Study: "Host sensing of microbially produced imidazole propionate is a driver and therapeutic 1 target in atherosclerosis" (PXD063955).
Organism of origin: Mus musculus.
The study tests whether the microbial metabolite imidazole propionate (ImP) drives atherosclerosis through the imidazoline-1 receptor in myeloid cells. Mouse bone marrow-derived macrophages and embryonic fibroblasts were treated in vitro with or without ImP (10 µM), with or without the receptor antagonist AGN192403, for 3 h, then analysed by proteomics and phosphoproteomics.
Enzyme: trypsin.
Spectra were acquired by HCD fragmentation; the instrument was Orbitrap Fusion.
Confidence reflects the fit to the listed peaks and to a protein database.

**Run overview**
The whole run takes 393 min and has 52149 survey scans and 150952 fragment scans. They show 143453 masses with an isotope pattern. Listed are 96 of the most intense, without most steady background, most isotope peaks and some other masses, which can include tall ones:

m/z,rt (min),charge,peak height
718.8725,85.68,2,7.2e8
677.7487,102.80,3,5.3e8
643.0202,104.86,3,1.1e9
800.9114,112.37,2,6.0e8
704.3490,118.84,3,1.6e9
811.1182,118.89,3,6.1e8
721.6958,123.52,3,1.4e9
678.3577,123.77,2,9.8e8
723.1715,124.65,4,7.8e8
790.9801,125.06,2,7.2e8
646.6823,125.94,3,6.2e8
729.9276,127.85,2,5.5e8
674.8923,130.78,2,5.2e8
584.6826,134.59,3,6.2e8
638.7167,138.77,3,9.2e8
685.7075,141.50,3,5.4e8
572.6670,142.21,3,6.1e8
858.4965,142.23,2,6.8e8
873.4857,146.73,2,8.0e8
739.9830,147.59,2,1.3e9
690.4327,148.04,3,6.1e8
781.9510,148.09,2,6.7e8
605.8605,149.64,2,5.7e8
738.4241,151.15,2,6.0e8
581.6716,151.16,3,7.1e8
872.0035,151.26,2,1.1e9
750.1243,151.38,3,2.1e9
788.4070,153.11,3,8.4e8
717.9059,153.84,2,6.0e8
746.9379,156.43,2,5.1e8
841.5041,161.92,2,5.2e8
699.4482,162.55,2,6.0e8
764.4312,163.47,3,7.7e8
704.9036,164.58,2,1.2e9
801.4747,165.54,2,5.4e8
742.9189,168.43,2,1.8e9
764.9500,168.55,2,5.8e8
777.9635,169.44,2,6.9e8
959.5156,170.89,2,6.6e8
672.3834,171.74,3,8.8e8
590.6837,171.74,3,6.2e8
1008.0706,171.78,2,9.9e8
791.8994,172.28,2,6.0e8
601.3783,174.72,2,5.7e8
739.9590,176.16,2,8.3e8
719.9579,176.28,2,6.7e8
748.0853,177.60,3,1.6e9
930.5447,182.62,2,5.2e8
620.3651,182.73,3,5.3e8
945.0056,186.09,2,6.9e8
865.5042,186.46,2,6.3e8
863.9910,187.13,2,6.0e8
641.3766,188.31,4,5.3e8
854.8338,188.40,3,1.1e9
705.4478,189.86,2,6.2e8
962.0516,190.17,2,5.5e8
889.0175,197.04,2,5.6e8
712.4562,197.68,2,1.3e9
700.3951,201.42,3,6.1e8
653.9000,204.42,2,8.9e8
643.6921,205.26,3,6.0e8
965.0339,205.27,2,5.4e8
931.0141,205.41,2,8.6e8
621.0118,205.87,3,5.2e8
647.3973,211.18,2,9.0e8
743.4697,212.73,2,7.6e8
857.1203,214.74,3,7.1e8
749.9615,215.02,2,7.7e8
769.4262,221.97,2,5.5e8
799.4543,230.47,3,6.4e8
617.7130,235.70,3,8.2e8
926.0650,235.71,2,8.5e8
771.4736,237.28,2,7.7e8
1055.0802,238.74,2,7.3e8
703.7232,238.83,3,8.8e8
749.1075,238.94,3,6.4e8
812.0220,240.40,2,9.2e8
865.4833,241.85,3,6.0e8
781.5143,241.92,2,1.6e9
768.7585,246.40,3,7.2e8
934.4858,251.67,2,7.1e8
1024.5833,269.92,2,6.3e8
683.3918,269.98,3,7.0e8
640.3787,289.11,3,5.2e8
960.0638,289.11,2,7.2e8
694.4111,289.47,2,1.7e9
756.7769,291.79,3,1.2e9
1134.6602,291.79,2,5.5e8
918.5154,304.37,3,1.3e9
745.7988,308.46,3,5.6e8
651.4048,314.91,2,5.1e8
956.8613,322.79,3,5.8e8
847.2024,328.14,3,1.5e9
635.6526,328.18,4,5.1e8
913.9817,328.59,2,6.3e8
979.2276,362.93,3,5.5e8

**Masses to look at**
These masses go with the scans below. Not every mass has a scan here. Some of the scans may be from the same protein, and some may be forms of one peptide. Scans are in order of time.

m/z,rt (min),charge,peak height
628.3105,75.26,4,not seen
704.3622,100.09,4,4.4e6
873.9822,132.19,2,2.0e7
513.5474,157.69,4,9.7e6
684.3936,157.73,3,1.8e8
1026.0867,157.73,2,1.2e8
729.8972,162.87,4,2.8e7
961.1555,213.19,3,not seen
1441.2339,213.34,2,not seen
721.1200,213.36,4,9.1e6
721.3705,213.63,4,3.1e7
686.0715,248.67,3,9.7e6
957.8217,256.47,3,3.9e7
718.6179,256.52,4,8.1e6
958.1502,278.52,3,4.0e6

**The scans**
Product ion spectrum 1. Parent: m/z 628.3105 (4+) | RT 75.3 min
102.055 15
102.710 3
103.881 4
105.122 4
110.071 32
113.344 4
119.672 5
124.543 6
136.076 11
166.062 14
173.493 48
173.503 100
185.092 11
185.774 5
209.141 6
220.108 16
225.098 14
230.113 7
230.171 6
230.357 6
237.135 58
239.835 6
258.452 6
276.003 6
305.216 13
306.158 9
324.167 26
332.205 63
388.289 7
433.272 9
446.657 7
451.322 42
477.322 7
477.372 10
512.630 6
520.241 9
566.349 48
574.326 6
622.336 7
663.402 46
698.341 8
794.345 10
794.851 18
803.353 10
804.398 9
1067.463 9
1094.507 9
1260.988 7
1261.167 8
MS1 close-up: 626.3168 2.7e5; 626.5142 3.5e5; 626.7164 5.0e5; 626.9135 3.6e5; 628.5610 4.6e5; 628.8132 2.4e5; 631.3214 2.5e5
Best candidate: VHSPSGAVEEC(cam)HVSELEPDK(tmtpro)
Probability: 0.90
Source protein: Filamin-B (Flnb, Q80X90)
Peaks accounted for: 332.21 is y3++, 237.14 is b2+, 566.35 is y2+, 663.40 is y3+, 451.32 is y1+, 110.07 is H immonium, 324.17 is b3+, 794.85 is b15-H2O++ 13C, 102.06 is E immonium, 225.10 is internal HS, 305.22 is tag ion, 185.09 is internal SP, 794.35 is b15-H2O++, 803.35 is b15++, 306.16 is b3-H2O+, 804.40 is y19+++, 209.14 is a2+

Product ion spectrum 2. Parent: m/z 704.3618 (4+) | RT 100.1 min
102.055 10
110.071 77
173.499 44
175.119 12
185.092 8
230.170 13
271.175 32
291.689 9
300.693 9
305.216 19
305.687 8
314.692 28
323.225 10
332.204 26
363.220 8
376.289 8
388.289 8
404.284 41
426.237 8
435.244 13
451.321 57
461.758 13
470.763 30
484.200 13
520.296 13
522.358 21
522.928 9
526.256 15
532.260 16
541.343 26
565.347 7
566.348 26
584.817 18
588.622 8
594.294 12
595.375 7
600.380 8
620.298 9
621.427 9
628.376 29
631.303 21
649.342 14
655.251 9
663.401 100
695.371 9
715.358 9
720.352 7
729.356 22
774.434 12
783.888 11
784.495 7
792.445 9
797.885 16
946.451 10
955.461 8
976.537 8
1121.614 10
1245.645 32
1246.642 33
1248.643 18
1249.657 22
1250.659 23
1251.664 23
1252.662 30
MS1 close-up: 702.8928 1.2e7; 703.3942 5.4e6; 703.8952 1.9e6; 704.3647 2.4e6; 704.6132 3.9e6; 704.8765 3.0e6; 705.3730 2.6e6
Compared with scan 1, this peptide measures about 304.21 Da heavier. Recurring here: that scan's y1+, y2+, y3+ and y3++. Shifted by that mass, divided by the ion's charge: that scan's b2+ to 541.34, b3+ to 628.38, b15++ to 955.46.
Best candidate: (tmtpro)-VHSPSGAVEEC(cam)HVSELEPDK(tmtpro)
Probability: 0.99
Source protein: Filamin-B (Flnb, Q80X90)
Peaks accounted for: 663.40 is y3+, 110.07 is H immonium, 451.32 is y1+, 404.28 is b1+, 271.18 is b2++, 470.76 is b7++, 628.38 is b3+, 314.69 is b3++, 566.35 is y2+, 332.20 is y3++, 541.34 is b2+, 729.36 is b11++, 305.22 is tag ion, 584.82 is b9++, 532.26 is b12+++, 797.89 is b12++, 649.34 is b10++, 435.24 is b6++, 484.20 is internal C(cam)HVS, 461.76 is b7-H2O++, 520.30 is b8++, 774.43 is y4-H2O+, 594.29 is b14+++, 946.45 is b15-H2O++, 102.06 is E immonium, 1121.61 is y7+, 792.45 is y4+, 426.24 is b6-H2O++, 955.46 is b15++, 185.09 is internal SP, 376.29 is a1+, 600.38 is a3+, 305.69 is b3-H2O++, 363.22 is b4++, 720.35 is b11-H2O++

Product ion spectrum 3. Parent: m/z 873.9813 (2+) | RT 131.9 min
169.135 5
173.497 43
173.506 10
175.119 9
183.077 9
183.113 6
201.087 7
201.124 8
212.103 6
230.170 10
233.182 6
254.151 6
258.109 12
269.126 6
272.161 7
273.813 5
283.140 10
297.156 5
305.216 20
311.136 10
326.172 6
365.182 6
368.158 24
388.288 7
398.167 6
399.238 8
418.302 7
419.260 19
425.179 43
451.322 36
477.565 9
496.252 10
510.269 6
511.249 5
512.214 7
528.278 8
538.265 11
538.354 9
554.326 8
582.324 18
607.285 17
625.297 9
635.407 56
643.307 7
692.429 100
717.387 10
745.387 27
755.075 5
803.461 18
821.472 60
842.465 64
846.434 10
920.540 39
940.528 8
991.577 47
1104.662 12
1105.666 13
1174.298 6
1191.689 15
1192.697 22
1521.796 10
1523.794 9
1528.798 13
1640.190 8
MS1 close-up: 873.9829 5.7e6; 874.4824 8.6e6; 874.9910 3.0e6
Best candidate: EAGAGGLSIAVEGPSK(tmtpro)
Probability: 0.99
Source protein: Filamin-B (Flnb, Q80X90) (or a close relative)
Peaks accounted for: 692.43 is y4+, 821.47 is y5+, 635.41 is y3+, 991.58 is y7+, 425.18 is b6-H2O+, 920.54 is y6+, 451.32 is y1+, 368.16 is b5-H2O+, 1192.70 is y9+ 13C, 305.22 is tag ion, 803.46 is y5-H2O+, 1191.69 is y9+, 1105.67 is y8+ 13C, 258.11 is b3+, 1104.66 is y8+, 538.27 is b7-H2O+, 311.14 is b4-H2O+, 538.35 is y2+, 625.30 is b8-H2O+, 183.08 is b2-H2O+, 201.12 is internal LS, 643.31 is b8+, 272.16 is internal SIA, 201.09 is b2+, 254.15 is internal SIA-H2O, 183.11 is internal LS-H2O

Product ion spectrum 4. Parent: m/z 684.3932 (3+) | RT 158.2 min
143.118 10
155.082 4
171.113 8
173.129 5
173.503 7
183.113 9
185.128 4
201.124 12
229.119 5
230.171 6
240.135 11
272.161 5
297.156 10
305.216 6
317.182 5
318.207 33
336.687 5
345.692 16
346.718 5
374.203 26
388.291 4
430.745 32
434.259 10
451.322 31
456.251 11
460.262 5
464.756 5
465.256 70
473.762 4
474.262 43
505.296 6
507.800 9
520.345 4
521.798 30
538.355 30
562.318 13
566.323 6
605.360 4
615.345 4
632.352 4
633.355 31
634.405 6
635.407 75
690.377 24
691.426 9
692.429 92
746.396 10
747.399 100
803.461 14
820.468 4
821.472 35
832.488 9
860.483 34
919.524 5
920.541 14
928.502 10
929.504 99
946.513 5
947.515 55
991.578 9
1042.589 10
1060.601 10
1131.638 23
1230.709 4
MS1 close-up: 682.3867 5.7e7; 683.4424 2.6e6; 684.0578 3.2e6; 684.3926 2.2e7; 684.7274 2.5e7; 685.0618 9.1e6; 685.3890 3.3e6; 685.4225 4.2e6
Relative to scan 3, the neutral mass is about 304.21 Da heavier. Recurring here: scan 3's y1+, y2+, y3+, y4+, y5+, y6+ and y7+. Moved by the same mass: that scan's b2+ to 505.30, b3+ to 562.32, b8+ to 947.52.
Best candidate: (tmtpro)-EAGAGGLSIAVEGPSK(tmtpro)
Probability: 0.99
Source protein: Filamin-B (Flnb, Q80X90) (or a close relative)
Peaks accounted for: 747.40 is b6+, 929.50 is b8-H2O+, 692.43 is y4+, 635.41 is y3+, 947.52 is b8+, 821.47 is y5+, 860.48 is b7+, 318.21 is y3++, 633.36 is b4+, 451.32 is y1+, 538.36 is y2+, 690.38 is b5+, 1131.64 is b10+, 803.46 is y5-H2O+, 920.54 is y6+, 562.32 is b3+, 201.12 is internal LS, 1042.59 is b9-H2O+, 434.26 is b1+, 1060.60 is b9+, 143.12 is internal GL-CO, 183.11 is internal LS-H2O, 991.58 is y7+, 832.49 is a7+, 171.11 is internal GL, 505.30 is b2+, 305.22 is tag ion, 229.12 is internal VE, 173.13 is internal LS-CO, 272.16 is internal SIA, 346.72 is y4++, 919.52 is a8+, 185.13 is internal IA, 1230.71 is b11+, 155.08 is internal GP, 605.36 is a4+, 615.35 is b4-H2O+, 520.35 is y2-H2O+

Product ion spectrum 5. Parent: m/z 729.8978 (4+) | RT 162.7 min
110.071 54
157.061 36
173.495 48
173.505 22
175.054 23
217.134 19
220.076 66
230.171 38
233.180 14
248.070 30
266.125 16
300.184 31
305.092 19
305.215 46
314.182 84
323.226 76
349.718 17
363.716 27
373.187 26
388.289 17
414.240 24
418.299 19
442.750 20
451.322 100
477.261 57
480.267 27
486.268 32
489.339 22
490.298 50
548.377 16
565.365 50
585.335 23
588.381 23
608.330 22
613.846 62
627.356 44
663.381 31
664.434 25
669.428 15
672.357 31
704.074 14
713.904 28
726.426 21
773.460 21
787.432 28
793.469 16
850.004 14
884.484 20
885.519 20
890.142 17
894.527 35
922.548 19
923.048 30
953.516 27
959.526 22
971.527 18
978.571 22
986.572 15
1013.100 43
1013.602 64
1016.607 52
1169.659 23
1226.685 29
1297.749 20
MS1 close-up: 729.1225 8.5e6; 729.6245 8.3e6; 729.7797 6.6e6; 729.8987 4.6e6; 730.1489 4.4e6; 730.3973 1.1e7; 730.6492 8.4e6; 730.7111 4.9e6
Best candidate: (tmtpro)-GQHVTGSPFQFTVGPLGEGGAHK(tmtpro)
Probability: 0.99
Source protein: Filamin-B (Flnb, Q80X90)
Peaks accounted for: 451.32 is y1+, 314.18 is b3++, 613.85 is y10++, 477.26 is b7-H2O++, 110.07 is H immonium, 490.30 is b2+, 305.22 is tag ion, 627.36 is b3+, 486.27 is b7++, 663.38 is y11++, 672.36 is b10++, 1226.69 is y10+, 787.43 is y13++, 713.90 is y12++, 953.52 is b7-H2O+, 363.72 is b4++, 480.27 is y7++, 373.19 is internal PFQ, 414.24 is b5++, 588.38 is y2+, 585.34 is y9++, 1169.66 is y9+, 959.53 is y7+, 608.33 is b9++, 773.46 is y5+, 726.43 is b4+, 442.75 is b6++, 971.53 is b7+, 266.13 is internal QH

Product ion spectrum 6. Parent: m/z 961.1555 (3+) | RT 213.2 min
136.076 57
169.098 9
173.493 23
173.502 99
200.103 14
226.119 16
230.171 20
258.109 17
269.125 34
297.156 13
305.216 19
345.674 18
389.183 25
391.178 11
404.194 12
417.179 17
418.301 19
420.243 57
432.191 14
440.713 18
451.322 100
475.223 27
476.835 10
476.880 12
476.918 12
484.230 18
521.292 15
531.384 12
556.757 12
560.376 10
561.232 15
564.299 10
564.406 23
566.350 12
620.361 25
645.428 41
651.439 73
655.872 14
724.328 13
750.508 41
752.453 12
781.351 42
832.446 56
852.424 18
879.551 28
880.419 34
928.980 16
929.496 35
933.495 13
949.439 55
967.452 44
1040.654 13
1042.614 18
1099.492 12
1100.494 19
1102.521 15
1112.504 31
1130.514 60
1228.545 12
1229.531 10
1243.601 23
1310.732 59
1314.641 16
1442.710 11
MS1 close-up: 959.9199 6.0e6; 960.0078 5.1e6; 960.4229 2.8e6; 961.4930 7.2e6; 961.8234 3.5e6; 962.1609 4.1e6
Best candidate: (tmtpro)-N(deam)GSC(cam)GVSYIAQEPGNYEVSIK(tmtpro)
Probability: 0.99
Source protein: Filamin-B (Flnb, Q80X90)
Peaks accounted for: 451.32 is y1+, 651.44 is y3+, 1130.51 is b8+, 1310.73 is y9+, 420.24 is b1+, 136.08 is Y immonium, 949.44 is b7-H2O+, 967.45 is b7+, 781.35 is b5+, 750.51 is y4+, 269.13 is internal PGN, 880.42 is b6+, 1112.50 is b8-H2O+, 879.55 is y5+, 1243.60 is b9+, 564.41 is y2+, 305.22 is tag ion, 852.42 is a6+, 1042.61 is y6+, 258.11 is internal QE, 1314.64 is b10+, 1102.52 is a8+, 561.23 is internal PGNYE, 655.87 is y9++, 432.19 is internal PGNY, 200.10 is internal AQ, 724.33 is b4+, 1442.71 is b11+, 564.30 is b3+

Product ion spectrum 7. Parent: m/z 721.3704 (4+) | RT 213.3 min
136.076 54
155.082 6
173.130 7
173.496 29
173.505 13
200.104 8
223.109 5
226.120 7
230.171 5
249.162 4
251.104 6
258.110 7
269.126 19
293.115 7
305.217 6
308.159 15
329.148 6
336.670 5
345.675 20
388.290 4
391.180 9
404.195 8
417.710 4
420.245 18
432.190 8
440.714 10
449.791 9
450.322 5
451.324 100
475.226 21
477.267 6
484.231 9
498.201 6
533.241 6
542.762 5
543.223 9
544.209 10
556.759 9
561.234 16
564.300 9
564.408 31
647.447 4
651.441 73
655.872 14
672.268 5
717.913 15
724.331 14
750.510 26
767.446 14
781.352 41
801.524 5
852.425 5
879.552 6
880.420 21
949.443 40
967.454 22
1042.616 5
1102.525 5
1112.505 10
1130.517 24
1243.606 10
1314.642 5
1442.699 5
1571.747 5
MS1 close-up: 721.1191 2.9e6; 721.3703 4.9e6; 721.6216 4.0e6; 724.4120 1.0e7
Best candidate: (tmtpro)-N(deam)GSC(cam)GVSYIAQEPGNYEVSIK(tmtpro) via the M+1 peak
Probability: 0.90
Source protein: Filamin-B (Flnb, Q80X90)
Peaks accounted for: 451.32 is y1+, 651.44 is y3+, 136.08 is Y immonium, 781.35 is b5+, 949.44 is b7-H2O+, 564.41 is y2+, 750.51 is y4+, 1130.52 is b8+, 967.45 is b7+, 880.42 is b6+, 269.13 is internal PGN, 420.25 is b1+, 561.23 is internal PGNYE, 655.87 is y9++, 724.33 is b4+, 1112.51 is b8-H2O+, 1243.61 is b9+, 564.30 is b3+, 200.10 is internal AQ, 432.19 is internal PGNY, 258.11 is internal QE, 293.12 is internal YE, 879.55 is y5+, 251.10 is internal SY, 155.08 is internal PG, 329.15 is internal AQE, 305.22 is tag ion, 477.27 is b2+, 852.43 is a6+, 223.11 is internal SY-CO, 1571.75 is b12+, 1314.64 is b10+, 1042.62 is y6+, 1102.53 is a8+, 1442.70 is b11+

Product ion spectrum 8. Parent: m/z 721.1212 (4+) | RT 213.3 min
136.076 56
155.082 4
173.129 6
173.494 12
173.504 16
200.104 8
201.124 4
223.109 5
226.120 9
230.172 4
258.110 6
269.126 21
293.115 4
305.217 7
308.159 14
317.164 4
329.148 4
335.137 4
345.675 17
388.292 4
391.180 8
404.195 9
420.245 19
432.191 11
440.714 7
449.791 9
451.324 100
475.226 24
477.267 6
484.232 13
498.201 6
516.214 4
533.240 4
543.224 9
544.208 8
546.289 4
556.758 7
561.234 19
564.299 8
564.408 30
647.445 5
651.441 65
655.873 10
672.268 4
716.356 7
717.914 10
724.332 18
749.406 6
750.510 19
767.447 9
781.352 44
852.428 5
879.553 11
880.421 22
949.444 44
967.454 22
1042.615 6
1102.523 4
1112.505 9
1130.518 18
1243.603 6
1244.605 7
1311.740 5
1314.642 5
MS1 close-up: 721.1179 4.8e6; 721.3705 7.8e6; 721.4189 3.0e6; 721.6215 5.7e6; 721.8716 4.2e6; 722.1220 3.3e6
Same neutral mass as scan 6, in a different charge state and at about the same time. The peaks in common include that scan's b10+, y1+, y2+, y3+, y4+, y5+, y6+ and y9++.
Best candidate: (tmtpro)-N(deam)GSC(cam)GVSYIAQEPGNYEVSIK(tmtpro)
Probability: 0.99
Source protein: Filamin-B (Flnb, Q80X90)
Peaks accounted for: 451.32 is y1+, 651.44 is y3+, 136.08 is Y immonium, 781.35 is b5+, 949.44 is b7-H2O+, 564.41 is y2+, 880.42 is b6+, 967.45 is b7+, 269.13 is internal PGN, 420.25 is b1+, 561.23 is internal PGNYE, 750.51 is y4+, 1130.52 is b8+, 724.33 is b4+, 879.55 is y5+, 432.19 is internal PGNY, 655.87 is y9++, 1112.51 is b8-H2O+, 200.10 is internal AQ, 564.30 is b3+, 305.22 is tag ion, 1244.61 is b9+ 13C, 1042.62 is y6+, 258.11 is internal QE, 173.13 is internal SI-CO, 477.27 is b2+, 1243.60 is b9+, 852.43 is a6+, 1314.64 is b10+, 329.15 is internal AQE, 155.08 is internal PG, 546.29 is b3-H2O+, 1102.52 is a8+, 293.12 is internal YE, 335.14 is internal GNY, 201.12 is internal SI

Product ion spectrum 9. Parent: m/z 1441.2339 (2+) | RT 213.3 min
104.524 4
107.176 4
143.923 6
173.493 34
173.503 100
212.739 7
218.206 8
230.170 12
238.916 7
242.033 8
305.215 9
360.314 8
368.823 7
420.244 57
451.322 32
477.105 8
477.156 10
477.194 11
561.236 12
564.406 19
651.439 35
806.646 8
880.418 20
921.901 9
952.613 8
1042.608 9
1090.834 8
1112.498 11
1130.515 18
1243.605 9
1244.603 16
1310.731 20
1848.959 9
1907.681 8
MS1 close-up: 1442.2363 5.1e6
Same neutral mass as scan 8, in a different charge state and at about the same time. Recurring here: scan 8's b1+, b6+, b8+, b9+, y1+, y2+, y3+ and y6+.
Best candidate: (tmtpro)-N(deam)GSC(cam)GVSYIAQEPGNYEVSIK(tmtpro)
Probability: 0.90
Source protein: Filamin-B (Flnb, Q80X90)
Peaks accounted for: 420.24 is b1+, 651.44 is y3+, 451.32 is y1+, 1310.73 is y9+, 880.42 is b6+, 564.41 is y2+, 1130.52 is b8+, 561.24 is internal PGNYE, 1112.50 is b8-H2O+, 1042.61 is y6+, 1243.61 is b9+, 305.22 is tag ion

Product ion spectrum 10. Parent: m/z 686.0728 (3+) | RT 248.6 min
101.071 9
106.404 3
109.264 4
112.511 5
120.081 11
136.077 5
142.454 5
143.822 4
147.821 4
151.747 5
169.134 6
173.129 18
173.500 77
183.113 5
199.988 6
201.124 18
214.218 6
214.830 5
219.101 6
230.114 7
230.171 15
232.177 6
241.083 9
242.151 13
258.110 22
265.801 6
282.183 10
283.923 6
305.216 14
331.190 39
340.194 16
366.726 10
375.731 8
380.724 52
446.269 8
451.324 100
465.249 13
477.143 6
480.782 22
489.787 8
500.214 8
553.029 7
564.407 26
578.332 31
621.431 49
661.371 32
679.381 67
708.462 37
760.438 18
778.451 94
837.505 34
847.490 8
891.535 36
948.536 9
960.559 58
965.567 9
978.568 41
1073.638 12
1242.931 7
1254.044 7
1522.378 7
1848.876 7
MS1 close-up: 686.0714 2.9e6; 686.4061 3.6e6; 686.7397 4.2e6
Best candidate: (tmtpro)-C(cam)LTVLSLQESGLK(tmtpro)
Probability: 0.99
Source protein: Filamin-B (Flnb, Q80X90)
Peaks accounted for: 451.32 is y1+, 778.45 is b4+, 679.38 is b3+, 960.56 is b6-H2O+, 621.43 is y3+, 978.57 is b6+, 708.46 is y4+, 891.54 is b5+, 837.51 is y5+, 661.37 is b3-H2O+, 578.33 is b2+, 564.41 is y2+, 258.11 is internal QE, 760.44 is b4-H2O+, 201.12 is internal TV, 173.13 is internal TV-CO, 305.22 is tag ion, 465.25 is b1+, 242.15 is internal LQ, 1073.64 is b7-H2O+, 965.57 is y6+, 101.07 is Q immonium, 948.54 is y6-NH3+, 230.11 is internal QE-CO, 183.11 is internal TV-H2O

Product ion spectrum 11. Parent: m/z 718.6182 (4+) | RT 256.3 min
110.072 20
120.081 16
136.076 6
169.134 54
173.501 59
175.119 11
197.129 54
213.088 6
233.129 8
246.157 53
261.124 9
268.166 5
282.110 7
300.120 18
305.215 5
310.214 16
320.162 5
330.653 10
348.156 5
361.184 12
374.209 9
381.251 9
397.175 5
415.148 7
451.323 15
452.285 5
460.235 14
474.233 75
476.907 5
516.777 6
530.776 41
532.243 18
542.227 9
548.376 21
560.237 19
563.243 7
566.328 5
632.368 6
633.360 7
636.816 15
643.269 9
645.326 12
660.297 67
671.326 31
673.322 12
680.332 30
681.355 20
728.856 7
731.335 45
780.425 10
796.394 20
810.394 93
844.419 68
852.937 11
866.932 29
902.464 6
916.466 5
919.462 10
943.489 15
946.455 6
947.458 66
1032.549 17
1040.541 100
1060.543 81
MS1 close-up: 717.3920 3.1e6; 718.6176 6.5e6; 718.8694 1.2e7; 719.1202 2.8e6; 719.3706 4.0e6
Best candidate: (tmtpro)-FNDEHIPDSPYLVPVIAPSDDAR
Probability: 0.99
Source protein: Filamin-B (Flnb, Q80X90)
Peaks accounted for: 1040.54 is y10+, 810.39 is b4+, 1060.54 is b6+, 474.23 is b5++, 844.42 is y8+, 660.30 is y6+, 947.46 is b5+, 197.13 is internal VP, 169.13 is internal VP-CO, 246.16 is y2+, 731.34 is y7+, 530.78 is b6++, 671.33 is b9-H2O++, 680.33 is b9++, 866.93 is b12++, 110.07 is H immonium, 681.36 is b3+, 560.24 is internal PDSPY, 300.12 is internal PDS, 1032.55 is a6+, 120.08 is F immonium, 310.21 is internal LVP, 943.49 is y9+, 636.82 is b8++, 673.32 is internal PDSPYL, 361.18 is y3+, 175.12 is y1+, 919.46 is a5+, 330.65 is y6++, 381.25 is internal PVIA, 261.12 is internal PY, 643.27 is y6-NH3+, 374.21 is internal PYL, 233.13 is internal PY-CO, 282.11 is internal PDS-H2O, 415.15 is internal PSDD, 563.24 is y5+, 728.86 is b10++, 136.08 is Y immonium, 213.09 is internal PD, 305.22 is tag ion, 348.16 is internal SPY, 916.47 is b13++, 397.18 is internal PDSP, 452.29 is b1+, 566.33 is b2+

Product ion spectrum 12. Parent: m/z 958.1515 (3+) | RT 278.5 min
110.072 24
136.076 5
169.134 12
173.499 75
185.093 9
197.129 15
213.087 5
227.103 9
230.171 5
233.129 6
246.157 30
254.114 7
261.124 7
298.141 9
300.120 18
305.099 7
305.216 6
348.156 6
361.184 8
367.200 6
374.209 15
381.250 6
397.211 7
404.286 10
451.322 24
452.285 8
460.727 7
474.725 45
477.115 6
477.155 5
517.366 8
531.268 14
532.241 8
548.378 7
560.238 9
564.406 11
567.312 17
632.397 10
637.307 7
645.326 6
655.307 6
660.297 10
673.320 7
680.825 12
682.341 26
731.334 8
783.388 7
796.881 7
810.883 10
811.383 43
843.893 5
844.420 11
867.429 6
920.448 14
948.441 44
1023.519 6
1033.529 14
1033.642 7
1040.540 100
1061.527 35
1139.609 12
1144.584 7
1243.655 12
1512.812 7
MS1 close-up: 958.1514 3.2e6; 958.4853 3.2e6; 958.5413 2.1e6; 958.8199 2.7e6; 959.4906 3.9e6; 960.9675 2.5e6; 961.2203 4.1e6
Relative to scan 11, this peptide measures about 0.99 Da heavier. Recurring here: scan 11's b1+, y2+, y3+, y6+, y7+, y8+ and y10+. Moved by the same mass, divided by the ion's charge: scan 11's b2+ to 567.31, b3+ to 682.34, b4+ to 811.38, b5+ to 948.44, b5++ to 474.73.
Best candidate: (tmtpro)-FN(deam)DEHIPDSPYLVPVIAPSDDAR
Probability: 0.99
Source protein: Filamin-B (Flnb, Q80X90)
Peaks accounted for: 1040.54 is y10+, 474.73 is b5++, 948.44 is b5+, 811.38 is b4+, 1061.53 is b6+, 246.16 is y2+, 682.34 is b3+, 110.07 is H immonium, 300.12 is internal PDS, 567.31 is b2+, 197.13 is internal VP, 374.21 is internal PYL, 1033.53 is a6+, 920.45 is a5+, 531.27 is b6++, 680.83 is b9++, 169.13 is internal VP-CO, 1139.61 is y11+, 844.42 is y8+, 660.30 is y6+, 810.88 is b11++, 560.24 is internal PDSPY, 185.09 is internal SP, 361.18 is y3+, 452.29 is b1+, 731.33 is y7+, 261.12 is internal PY, 673.32 is internal PDSPYL, 637.31 is b8++, 783.39 is a4+, 1512.81 is y14+, 1023.52 is y10-NH3+, 233.13 is internal PY-CO, 348.16 is internal SPY, 305.22 is tag ion, 867.43 is b12++, 381.25 is internal PVIA, 213.09 is internal PD, 136.08 is Y immonium

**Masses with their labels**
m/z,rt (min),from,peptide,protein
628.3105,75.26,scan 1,VHSPSGAVEEC(cam)HVSELEPDK(tmtpro),Flnb
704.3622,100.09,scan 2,(tmtpro)-VHSPSGAVEEC(cam)HVSELEPDK(tmtpro),Flnb
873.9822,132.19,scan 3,EAGAGGLSIAVEGPSK(tmtpro),Flnb (or a close relative)
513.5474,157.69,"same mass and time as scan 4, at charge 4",(tmtpro)-EAGAGGLSIAVEGPSK(tmtpro),Flnb (or a close relative)
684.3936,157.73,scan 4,(tmtpro)-EAGAGGLSIAVEGPSK(tmtpro),Flnb (or a close relative)
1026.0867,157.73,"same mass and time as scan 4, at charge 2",(tmtpro)-EAGAGGLSIAVEGPSK(tmtpro),Flnb (or a close relative)
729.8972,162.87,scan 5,(tmtpro)-GQHVTGSPFQFTVGPLGEGGAHK(tmtpro),Flnb
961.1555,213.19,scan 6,(tmtpro)-N(deam)GSC(cam)GVSYIAQEPGNYEVSIK(tmtpro),Flnb
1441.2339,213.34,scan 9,(tmtpro)-N(deam)GSC(cam)GVSYIAQEPGNYEVSIK(tmtpro),Flnb
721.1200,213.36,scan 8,(tmtpro)-N(deam)GSC(cam)GVSYIAQEPGNYEVSIK(tmtpro),Flnb
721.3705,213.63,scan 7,(tmtpro)-N(deam)GSC(cam)GVSYIAQEPGNYEVSIK(tmtpro) via the M+1 peak,Flnb
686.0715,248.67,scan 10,(tmtpro)-C(cam)LTVLSLQESGLK(tmtpro),Flnb
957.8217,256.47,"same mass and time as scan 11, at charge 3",(tmtpro)-FNDEHIPDSPYLVPVIAPSDDAR,Flnb
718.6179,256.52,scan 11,(tmtpro)-FNDEHIPDSPYLVPVIAPSDDAR,Flnb
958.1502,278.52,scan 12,(tmtpro)-FN(deam)DEHIPDSPYLVPVIAPSDDAR,Flnb

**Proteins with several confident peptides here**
- Scans 1, 2, 3, 4, 5, 6, 7, 8, 9, 10, 11 and 12: 6 peptides of Filamin-B (Flnb, Q80X90). These scans cover residues 2173-2195, 2220-2235, 2245-2301 and 2323-2342 of its 2602 residues. 1 of the peptides could also come from a close relative.